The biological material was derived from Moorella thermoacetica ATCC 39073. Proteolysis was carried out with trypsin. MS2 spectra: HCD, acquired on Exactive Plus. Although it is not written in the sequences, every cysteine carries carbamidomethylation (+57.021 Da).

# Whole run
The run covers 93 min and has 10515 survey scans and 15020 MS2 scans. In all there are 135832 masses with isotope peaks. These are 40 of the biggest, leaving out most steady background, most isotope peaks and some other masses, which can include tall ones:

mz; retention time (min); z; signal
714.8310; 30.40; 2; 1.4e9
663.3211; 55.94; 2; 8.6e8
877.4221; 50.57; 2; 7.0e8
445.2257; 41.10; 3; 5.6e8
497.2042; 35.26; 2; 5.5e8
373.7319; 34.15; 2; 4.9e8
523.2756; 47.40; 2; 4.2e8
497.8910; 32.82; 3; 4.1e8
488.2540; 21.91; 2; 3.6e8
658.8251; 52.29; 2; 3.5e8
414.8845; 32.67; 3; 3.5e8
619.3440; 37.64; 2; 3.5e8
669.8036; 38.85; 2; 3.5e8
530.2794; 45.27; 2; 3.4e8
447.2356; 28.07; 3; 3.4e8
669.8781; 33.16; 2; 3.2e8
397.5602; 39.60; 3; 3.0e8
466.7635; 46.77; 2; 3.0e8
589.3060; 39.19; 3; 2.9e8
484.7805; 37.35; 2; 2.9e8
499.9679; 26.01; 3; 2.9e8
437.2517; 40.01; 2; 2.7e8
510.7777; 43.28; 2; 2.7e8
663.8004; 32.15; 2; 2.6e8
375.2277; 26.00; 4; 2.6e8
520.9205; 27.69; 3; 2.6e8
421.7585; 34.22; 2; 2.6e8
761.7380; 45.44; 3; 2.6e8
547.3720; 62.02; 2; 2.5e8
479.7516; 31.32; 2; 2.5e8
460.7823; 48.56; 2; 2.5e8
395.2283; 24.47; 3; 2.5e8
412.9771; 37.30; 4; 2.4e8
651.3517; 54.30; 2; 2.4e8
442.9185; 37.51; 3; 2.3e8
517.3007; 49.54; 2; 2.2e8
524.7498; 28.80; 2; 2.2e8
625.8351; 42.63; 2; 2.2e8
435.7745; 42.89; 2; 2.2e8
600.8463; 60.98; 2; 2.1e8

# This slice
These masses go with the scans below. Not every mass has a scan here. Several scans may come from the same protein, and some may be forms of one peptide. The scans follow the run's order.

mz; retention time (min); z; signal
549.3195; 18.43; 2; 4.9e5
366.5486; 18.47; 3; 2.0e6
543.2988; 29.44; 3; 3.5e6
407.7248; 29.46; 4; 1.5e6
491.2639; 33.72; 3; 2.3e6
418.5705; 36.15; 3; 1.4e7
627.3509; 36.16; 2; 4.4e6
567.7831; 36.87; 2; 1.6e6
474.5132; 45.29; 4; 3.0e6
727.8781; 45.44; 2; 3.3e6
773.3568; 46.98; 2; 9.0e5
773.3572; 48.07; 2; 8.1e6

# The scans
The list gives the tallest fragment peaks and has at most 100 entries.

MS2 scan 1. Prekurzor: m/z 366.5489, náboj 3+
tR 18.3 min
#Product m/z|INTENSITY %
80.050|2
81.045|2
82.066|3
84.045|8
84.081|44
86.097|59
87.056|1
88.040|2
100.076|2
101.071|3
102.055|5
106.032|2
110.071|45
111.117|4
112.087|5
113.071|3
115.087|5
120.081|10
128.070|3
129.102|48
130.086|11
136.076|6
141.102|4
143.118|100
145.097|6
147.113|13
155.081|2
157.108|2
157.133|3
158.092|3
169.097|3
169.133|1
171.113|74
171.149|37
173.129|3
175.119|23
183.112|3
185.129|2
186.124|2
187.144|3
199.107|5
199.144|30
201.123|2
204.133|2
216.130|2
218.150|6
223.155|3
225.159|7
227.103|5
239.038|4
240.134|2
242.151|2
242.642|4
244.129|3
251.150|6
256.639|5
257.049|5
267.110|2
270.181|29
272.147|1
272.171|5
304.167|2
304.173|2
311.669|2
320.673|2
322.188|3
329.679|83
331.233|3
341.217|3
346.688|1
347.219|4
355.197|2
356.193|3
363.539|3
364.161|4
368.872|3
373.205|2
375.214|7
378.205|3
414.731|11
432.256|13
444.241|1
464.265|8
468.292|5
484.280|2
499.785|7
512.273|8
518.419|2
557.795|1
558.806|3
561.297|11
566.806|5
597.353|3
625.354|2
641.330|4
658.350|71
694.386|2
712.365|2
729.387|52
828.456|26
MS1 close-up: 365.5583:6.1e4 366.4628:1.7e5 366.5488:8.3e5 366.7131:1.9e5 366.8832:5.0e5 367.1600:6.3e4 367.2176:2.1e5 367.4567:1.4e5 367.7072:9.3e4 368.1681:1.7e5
Assigned peaks: y1 +R at 175.12, y3 +KE at 432.26, y4 +E at 561.30, y5 +P at 658.35, y5²⁺ at 329.68, y6 +A at 729.39, y7 +V at 828.46, y7²⁺ at 414.73, y8²⁺ +V at 464.27, y9²⁺ +A at 499.79, b2 +VA at 171.11, b3 +V at 270.18, y1-H2O at 157.11, y1-NH3 at 158.09, y4-H2O²⁺ at 272.15, y5-NH3 at 641.33, y5-H2O²⁺ at 320.67, y6-NH3 at 712.37, y6-H2O²⁺ at 356.19, a2 at 143.12, int(AP-CO) at 141.10, int(AP) at 169.10, int(VV-CO) at 171.15, int(PE-CO) at 199.11, int(VV) at 199.14, int(PE) at 227.10, int(AVVA) at 341.22, int(PEK) at 355.20, Imm-E-H2O at 84.05, Imm-K-NH3 at 84.08, Imm-E at 102.06, Imm-R-NH3 at 112.09
Shortlist:
#1 VAVVAPEKER, 99%
Protein: 5'-nucleotidase SurE (surE, Q2RJD1)

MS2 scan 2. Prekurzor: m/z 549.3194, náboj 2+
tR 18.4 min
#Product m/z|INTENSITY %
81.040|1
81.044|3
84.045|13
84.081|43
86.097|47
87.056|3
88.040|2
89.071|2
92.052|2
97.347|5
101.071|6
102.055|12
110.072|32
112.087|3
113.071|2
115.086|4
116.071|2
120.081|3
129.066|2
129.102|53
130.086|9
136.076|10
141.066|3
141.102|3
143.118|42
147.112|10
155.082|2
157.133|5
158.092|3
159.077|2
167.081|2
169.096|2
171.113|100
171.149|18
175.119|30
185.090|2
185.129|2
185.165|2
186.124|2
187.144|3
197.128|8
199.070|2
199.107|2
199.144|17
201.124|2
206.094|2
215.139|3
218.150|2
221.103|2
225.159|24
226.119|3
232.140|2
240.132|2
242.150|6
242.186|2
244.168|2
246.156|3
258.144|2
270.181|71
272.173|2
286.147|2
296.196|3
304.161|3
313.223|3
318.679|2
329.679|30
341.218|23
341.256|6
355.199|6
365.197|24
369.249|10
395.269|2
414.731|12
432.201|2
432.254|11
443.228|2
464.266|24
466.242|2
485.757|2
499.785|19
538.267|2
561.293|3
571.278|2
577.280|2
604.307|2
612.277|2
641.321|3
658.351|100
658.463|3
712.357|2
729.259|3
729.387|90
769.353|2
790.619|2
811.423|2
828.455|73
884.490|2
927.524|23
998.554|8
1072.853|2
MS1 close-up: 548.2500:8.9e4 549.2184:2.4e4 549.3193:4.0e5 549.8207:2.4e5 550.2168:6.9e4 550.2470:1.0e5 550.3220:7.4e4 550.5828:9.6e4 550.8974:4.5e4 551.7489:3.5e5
The same neutral mass as scan 1, in a different charge state and at about the same time. Shared peaks include scan 1's y4, y5, y5²⁺, y6, y7, y7²⁺, y8²⁺ and y9²⁺.
Assigned peaks: y1 +R at 175.12, y2 +E at 304.16, y3 +K at 432.25, y4 +E at 561.29, y5 +P at 658.35, y5²⁺ at 329.68, y6 +A at 729.39, y6²⁺ at 365.20, y7 +V at 828.46, y7²⁺ at 414.73, y8 +V at 927.52, y8²⁺ at 464.27, y9 +A at 998.55, y9²⁺ at 499.79, b2 +VA at 171.11, b3 +V at 270.18, b4 +V at 369.25, y1-NH3 at 158.09, y2-H2O at 286.15, y5-NH3 at 641.32, y6-NH3 at 712.36, y7-NH3 at 811.42, a2 at 143.12, a3 at 242.19, a4 at 341.26, int(AP-CO) at 141.10, int(AP) at 169.10, int(VV-CO) at 171.15, int(VV) at 199.14, int(EK-H2O) at 240.13, int(EK) at 258.14, int(AVVA) at 341.22, int(PEK) at 355.20, Imm-E-H2O at 84.05, Imm-K-NH3 at 84.08, Imm-E at 102.06, Imm-R-NH3 at 112.09
Shortlist:
#1 VAVVAPEKER, 99%
Protein: 5'-nucleotidase SurE (surE, Q2RJD1)

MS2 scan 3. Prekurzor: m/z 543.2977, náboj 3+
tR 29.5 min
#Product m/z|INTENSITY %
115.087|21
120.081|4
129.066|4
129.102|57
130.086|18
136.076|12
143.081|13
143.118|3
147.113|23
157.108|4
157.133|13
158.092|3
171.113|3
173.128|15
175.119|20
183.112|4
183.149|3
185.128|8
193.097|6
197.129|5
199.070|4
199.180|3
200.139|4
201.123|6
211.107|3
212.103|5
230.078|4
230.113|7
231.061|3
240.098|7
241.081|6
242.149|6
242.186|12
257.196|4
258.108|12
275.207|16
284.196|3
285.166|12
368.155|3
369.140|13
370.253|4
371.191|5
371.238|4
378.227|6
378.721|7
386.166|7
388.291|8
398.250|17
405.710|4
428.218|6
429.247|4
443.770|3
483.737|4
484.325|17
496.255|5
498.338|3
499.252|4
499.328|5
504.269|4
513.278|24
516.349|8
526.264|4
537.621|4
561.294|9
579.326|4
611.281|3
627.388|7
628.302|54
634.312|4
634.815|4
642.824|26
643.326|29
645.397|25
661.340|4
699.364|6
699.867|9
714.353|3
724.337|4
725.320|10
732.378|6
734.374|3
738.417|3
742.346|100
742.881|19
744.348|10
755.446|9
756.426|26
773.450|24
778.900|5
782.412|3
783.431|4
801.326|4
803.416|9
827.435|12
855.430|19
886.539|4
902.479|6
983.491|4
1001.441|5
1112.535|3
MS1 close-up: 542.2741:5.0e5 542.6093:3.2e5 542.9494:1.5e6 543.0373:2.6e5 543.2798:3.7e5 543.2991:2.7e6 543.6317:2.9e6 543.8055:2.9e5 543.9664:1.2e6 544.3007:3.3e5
Assigned peaks: y1 +K at 147.11, y2 +K at 275.21, y3 +L at 388.29, y4 +Q at 516.35, y5 +E at 645.40, y6 +Q at 773.45, y7 +L at 886.54, y7²⁺ at 443.77, b2 +RQ at 285.17, b3 +L at 398.25, b4 +D at 513.28, b5 +D at 628.30, b6 +N at 742.35, b7 +L at 855.43, b7²⁺ at 428.22, b8 +Q at 983.49, b9 +E at 1112.54, y1-H2O at 129.10, y1-NH3 at 130.09, y2-H2O at 257.20, y4-H2O at 498.34, y4-NH3 at 499.33, y5-H2O at 627.39, y6-H2O at 755.45, y6-NH3 at 756.43, y6-H2O²⁺ at 378.23, b4-NH3 at 496.26, b5-NH3 at 611.28, b6-H2O at 724.34, b6-NH3 at 725.32, b8-NH3²⁺ at 483.74, b12-H2O²⁺ at 732.38, a3 at 370.25, a6 at 714.35, a7 at 827.44, prec-NH3³⁺ at 537.62, int(DN) at 230.08, int(QE-CO) at 230.11, int(DD) at 231.06, int(QE-H2O) at 240.10, int(QL) at 242.15, int(LK) at 242.19, int(QE) at 258.11, int(QEQ-H2O) at 368.16, int(LQE) at 371.19, int(QEQ) at 386.17, int(LQEQ) at 499.25
Shortlist:
#1 RQLDDNLQEQLKK, 99%
Protein: ATP synthase subunit alpha (atpA, Q2RFX7)

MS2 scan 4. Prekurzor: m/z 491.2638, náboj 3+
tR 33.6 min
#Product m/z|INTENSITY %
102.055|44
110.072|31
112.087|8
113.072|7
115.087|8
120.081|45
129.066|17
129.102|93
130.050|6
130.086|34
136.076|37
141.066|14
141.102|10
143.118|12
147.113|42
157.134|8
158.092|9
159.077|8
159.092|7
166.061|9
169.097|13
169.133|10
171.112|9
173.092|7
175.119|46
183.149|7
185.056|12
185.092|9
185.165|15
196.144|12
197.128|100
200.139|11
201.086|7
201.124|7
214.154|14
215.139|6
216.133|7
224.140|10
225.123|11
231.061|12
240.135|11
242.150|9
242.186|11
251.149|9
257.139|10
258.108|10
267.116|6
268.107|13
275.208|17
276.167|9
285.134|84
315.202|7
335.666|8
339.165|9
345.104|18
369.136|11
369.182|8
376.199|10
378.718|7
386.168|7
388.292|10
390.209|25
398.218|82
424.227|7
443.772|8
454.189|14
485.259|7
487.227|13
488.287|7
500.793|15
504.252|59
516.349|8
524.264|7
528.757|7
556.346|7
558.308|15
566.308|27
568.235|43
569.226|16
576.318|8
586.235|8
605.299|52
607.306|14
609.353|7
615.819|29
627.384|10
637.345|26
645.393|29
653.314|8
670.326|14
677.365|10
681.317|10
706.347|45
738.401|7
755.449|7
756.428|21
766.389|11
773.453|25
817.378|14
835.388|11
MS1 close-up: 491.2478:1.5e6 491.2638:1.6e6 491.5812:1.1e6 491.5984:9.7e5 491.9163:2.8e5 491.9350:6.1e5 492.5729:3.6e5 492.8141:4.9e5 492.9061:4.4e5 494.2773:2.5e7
Against scan 3, this peptide measures about 156.10 Da lighter. Recurring here: that scan's y1, y2, y3, y4, y5, y6 and y7²⁺. Shifted by that mass: that scan's b3 to 242.15 (b2 here).
Assigned peaks: y1 +K at 147.11, y2 +K at 275.21, y3 +L at 388.29, y4 +Q at 516.35, y5 +E at 645.39, y6 +Q at 773.45, y7²⁺ +L at 443.77, y8²⁺ +N at 500.79, y9²⁺ +D at 558.31, y10²⁺ +D at 615.82, b2 +QL at 242.15, y1-H2O at 129.10, y1-NH3 at 130.09, y5-H2O at 627.38, y6-H2O at 755.45, y6-NH3 at 756.43, y6-NH3²⁺ at 378.72, y10-NH3²⁺ at 607.31, b2-H2O at 224.14, b2-NH3 at 225.12, b3-H2O at 339.17, b4-H2O at 454.19, b5-H2O at 568.24, b5-NH3 at 569.23, b6-H2O at 681.32, a2 at 214.15, prec-H2O³⁺ at 485.26, int(DDN) at 345.10, int(QEQ) at 386.17, Imm-E at 102.06
Shortlist:
#1 QLDDNLQEQLKK, 99%
Protein: ATP synthase subunit alpha (atpA, Q2RFX7)
Likely co-fragmented peptide: FHLPAAETTNNTR, 3+, precursor 491.25. Ions: y1 at 175.12, y2 at 276.17, b2 at 285.13, y3 at 390.21, b3 at 398.22, y4 at 504.25, b5 at 566.31, y5 at 605.30, b6 at 637.35, y6 at 706.35, b7 at 766.39, y7 at 835.39

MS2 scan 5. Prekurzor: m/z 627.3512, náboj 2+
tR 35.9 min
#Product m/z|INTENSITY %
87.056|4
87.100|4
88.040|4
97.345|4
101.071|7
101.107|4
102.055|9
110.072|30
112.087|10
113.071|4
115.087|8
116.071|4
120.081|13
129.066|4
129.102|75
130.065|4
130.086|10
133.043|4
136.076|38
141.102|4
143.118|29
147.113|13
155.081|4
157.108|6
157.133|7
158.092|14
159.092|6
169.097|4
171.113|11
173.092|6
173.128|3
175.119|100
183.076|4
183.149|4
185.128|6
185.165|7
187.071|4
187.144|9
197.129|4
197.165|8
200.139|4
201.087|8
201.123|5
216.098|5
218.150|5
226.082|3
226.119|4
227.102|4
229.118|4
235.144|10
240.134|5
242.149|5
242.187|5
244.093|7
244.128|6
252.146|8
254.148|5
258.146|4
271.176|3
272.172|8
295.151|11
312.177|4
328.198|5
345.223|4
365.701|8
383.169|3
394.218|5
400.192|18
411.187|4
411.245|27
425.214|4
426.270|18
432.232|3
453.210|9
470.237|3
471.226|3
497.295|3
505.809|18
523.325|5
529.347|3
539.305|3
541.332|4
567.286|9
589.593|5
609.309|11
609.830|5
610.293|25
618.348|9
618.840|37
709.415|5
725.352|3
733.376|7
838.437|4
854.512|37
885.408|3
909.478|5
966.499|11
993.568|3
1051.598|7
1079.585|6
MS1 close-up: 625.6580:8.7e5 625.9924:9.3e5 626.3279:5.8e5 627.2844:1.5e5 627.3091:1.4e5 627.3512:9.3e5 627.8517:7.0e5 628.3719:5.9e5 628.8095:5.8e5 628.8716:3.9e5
Assigned peaks: y1 +R at 175.12, y3 +GI at 345.22, y5 +LA at 529.35, y8 +PEV at 854.51, y9²⁺ +R at 505.81, b2 +NE at 244.09, b3 +R at 400.19, b6 +PEV at 725.35, b7 +L at 838.44, b8 +A at 909.48, b9 +G at 966.50, b10 +I at 1079.59, y1-H2O at 157.11, y1-NH3 at 158.09, y2-NH3 at 271.18, y3-NH3 at 328.20, y9-NH3 at 993.57, y9-NH3²⁺ at 497.30, b2-H2O at 226.08, b3-NH3 at 383.17, a1 at 87.06, a2 at 216.10, prec-H2O²⁺ at 618.35, prec-NH3²⁺ at 618.84, int(LAG) at 242.15, Imm-E at 102.06, Imm-R-NH3 at 112.09
Shortlist:
#1 NERPEVLAGIR, 99%
Protein: ATP synthase subunit alpha (atpA, Q2RFX7)

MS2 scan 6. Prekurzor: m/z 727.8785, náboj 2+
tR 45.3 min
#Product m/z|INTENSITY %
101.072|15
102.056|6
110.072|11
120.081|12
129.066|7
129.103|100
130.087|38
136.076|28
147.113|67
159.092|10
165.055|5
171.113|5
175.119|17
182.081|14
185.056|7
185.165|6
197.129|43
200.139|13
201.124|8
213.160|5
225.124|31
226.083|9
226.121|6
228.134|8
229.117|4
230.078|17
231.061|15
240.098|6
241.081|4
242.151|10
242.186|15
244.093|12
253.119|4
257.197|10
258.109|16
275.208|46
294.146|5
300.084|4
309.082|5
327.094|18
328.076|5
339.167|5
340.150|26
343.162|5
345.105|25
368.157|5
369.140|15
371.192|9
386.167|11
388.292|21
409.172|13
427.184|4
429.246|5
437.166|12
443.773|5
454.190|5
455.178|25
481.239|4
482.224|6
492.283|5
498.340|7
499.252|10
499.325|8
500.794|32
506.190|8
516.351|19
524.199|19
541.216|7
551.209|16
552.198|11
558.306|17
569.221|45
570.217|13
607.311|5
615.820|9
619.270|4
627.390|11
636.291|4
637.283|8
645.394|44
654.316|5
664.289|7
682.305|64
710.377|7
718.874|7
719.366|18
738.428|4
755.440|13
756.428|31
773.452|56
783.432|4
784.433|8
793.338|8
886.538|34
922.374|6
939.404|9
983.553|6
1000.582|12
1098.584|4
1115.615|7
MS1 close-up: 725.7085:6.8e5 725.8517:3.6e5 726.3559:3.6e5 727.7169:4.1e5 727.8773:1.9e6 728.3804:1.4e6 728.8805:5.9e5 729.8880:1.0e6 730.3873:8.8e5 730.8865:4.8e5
Relative to scan 4, the neutral mass is about 17.03 Da lighter. The peaks in common include that scan's y3, y4, y5, y6, y7²⁺, y8²⁺, y9²⁺ and y10²⁺. Shifted by that mass: scan 4's b2 to 225.12.
Assigned peaks: y1 +K at 147.11, y2 +K at 275.21, y3 +L at 388.29, y4 +Q at 516.35, y5 +E at 645.39, y6 +Q at 773.45, y7 +L at 886.54, y7²⁺ at 443.77, y8 +N at 1000.58, y8²⁺ at 500.79, y9 +D at 1115.62, y9²⁺ at 558.31, y10²⁺ +D at 615.82, b2 +[Gln->pyro-Glu]-QL at 225.12, b3 +D at 340.15, b4 +D at 455.18, b5 +N at 569.22, b6 +L at 682.31, b8 +QE at 939.40, y1-H2O at 129.10, y1-NH3 at 130.09, y2-H2O at 257.20, y4-H2O at 498.34, y4-NH3 at 499.33, y5-H2O at 627.39, y6-H2O at 755.44, y6-NH3 at 756.43, y8-NH3 at 983.55, y8-NH3²⁺ at 492.28, y9-NH3 at 1098.58, y10-NH3²⁺ at 607.31, b4-H2O at 437.17, b5-H2O at 551.21, b5-NH3 at 552.20, b6-H2O at 664.29, b7-NH3 at 793.34, b8-NH3 at 922.37, a2 at 197.13, a4 at 427.18, prec-H2O²⁺ at 718.87, prec-NH3²⁺ at 719.37, int(NL-CO) at 200.14, int(LD-CO) at 201.12, int(NL) at 228.13, int(LD) at 229.12, int(DN) at 230.08, int(DD) at 231.06, int(QE-H2O) at 240.10, int(LQ) at 242.15, int(LK) at 242.19, int(QE) at 258.11, int(DNL) at 343.16, int(DDN) at 345.11, int(QEQ-H2O) at 368.16, int(LQE) at 371.19, int(QEQ) at 386.17, int(LQEQ) at 499.25, Imm-Q at 101.07, Imm-E at 102.06
Shortlist:
#1 [Gln->pyro-Glu]-QLDDNLQEQLKK, 99%
Protein: ATP synthase subunit alpha (atpA, Q2RFX7)

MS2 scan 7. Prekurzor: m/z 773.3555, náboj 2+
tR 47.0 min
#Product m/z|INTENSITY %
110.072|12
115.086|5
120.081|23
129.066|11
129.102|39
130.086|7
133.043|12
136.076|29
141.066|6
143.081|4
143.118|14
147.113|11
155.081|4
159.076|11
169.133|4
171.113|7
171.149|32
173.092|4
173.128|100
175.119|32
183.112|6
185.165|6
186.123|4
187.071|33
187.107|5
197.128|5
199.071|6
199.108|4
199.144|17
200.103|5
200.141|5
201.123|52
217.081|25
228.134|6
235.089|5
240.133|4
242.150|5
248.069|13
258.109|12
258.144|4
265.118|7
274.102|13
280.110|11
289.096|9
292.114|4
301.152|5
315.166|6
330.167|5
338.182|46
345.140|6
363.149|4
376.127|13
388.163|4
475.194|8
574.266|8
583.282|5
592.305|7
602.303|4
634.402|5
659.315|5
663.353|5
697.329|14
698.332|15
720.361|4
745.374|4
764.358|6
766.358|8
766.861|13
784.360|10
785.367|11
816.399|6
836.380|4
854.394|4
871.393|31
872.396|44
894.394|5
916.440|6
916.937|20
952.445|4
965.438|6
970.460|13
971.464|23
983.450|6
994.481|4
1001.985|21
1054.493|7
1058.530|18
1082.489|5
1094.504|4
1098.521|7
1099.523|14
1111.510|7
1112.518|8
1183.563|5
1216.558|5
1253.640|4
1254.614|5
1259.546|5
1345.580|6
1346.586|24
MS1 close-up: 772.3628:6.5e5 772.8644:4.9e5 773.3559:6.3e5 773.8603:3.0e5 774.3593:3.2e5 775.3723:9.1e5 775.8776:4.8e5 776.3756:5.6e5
Assigned peaks: y2 +ES at 235.09, y3 +G at 292.11, y4 +A at 363.15, y12 at 1216.56, y13 +E at 1345.58, b2 +SI at 201.12, b3 +E at 330.17, b6 +DFK at 720.36, b10 at 1112.52, b11 +A at 1183.56, b12 +A at 1254.61, y2-H2O at 217.08, y3-H2O at 274.10, y4-H2O at 345.14, b2-H2O at 183.11, b10-H2O at 1094.50, b11-H2O²⁺ at 583.28, a2 at 173.13, prec-H2O²⁺ at 764.36, int(AAG) at 200.10, int(AGE) at 258.11, int(TAAG) at 301.15, Imm-F at 120.08
Shortlist:
#1 SIEDFKGSFTAAGES, 99%
Protein: ATP synthase subunit alpha (atpA, Q2RFX7)

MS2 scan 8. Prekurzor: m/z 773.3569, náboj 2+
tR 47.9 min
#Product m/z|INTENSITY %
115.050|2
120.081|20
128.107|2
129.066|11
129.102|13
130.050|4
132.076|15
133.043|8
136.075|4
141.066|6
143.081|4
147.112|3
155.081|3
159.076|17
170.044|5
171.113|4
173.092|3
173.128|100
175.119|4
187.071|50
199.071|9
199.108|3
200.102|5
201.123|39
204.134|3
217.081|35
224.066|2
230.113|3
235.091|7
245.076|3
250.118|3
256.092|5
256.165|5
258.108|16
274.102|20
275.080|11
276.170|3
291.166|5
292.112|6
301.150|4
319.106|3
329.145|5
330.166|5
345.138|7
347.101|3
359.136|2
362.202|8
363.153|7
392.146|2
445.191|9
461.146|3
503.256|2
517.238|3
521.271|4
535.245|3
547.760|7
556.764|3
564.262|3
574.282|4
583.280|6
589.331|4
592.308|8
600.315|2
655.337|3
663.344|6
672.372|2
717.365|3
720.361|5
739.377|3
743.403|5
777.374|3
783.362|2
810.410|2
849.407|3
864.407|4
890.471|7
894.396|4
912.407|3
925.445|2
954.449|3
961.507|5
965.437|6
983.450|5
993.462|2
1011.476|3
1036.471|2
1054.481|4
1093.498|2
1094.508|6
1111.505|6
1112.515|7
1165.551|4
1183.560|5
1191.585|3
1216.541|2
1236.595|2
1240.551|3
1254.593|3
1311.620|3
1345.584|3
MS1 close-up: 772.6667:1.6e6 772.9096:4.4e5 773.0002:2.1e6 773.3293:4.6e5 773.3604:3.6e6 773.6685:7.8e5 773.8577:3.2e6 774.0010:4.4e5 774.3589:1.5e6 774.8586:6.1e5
The same precursor as scan 7. Shared peaks include scan 7's b10, b11, b12, y2, y3, y4, y12 and y13.
Assigned peaks: y2 +ES at 235.09, y3 +G at 292.11, y4 +A at 363.15, y10 at 954.45, y12 +DF at 1216.54, y13 +E at 1345.58, b2 +SI at 201.12, b3 +E at 330.17, b4 +D at 445.19, b6 +FK at 720.36, b7 +G at 777.37, b8 +S at 864.41, b9 +F at 1011.48, b10 +T at 1112.52, b10²⁺ at 556.76, b11 +A at 1183.56, b12 +A at 1254.59, b13 +G at 1311.62, y2-H2O at 217.08, y3-H2O at 274.10, y4-H2O at 345.14, b9-H2O at 993.46, b10-H2O at 1094.51, b10-H2O²⁺ at 547.76, b11-H2O at 1165.55, b11-H2O²⁺ at 583.28, b12-H2O at 1236.60, a2 at 173.13, int(AG) at 129.07, int(AA) at 143.08, int(TA-H2O) at 155.08, int(GE-CO) at 159.08, int(TA) at 173.09, int(GE) at 187.07, int(AAG) at 200.10, int(ED) at 245.08, int(AGE) at 258.11, int(FK) at 276.17, int(TAAG) at 301.15, int(AAGE) at 329.15, int(EDF) at 392.15, Imm-F at 120.08
Shortlist:
#1 SIEDFKGSFTAAGES, 99%
Protein: ATP synthase subunit alpha (atpA, Q2RFX7)

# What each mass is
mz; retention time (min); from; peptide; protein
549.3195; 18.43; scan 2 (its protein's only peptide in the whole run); VAVVAPEKER; surE (rests on one peptide)
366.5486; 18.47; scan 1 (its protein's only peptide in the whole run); VAVVAPEKER; surE (rests on one peptide)
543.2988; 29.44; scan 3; RQLDDNLQEQLKK; atpA
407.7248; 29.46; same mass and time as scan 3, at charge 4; RQLDDNLQEQLKK; atpA
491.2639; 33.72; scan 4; QLDDNLQEQLKK; atpA
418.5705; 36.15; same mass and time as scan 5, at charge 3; NERPEVLAGIR; atpA
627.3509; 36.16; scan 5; NERPEVLAGIR; atpA
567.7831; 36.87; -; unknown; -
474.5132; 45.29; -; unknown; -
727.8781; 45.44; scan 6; [Gln->pyro-Glu]-QLDDNLQEQLKK; atpA
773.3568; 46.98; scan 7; SIEDFKGSFTAAGES; atpA
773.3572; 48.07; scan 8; SIEDFKGSFTAAGES; atpA

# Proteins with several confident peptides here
- Scans 3, 4, 5, 6, 7 and 8: 4 peptides of ATP synthase subunit alpha (atpA, Q2RFX7). These scans cover residues 467-477 and 480-507 of its 507 residues.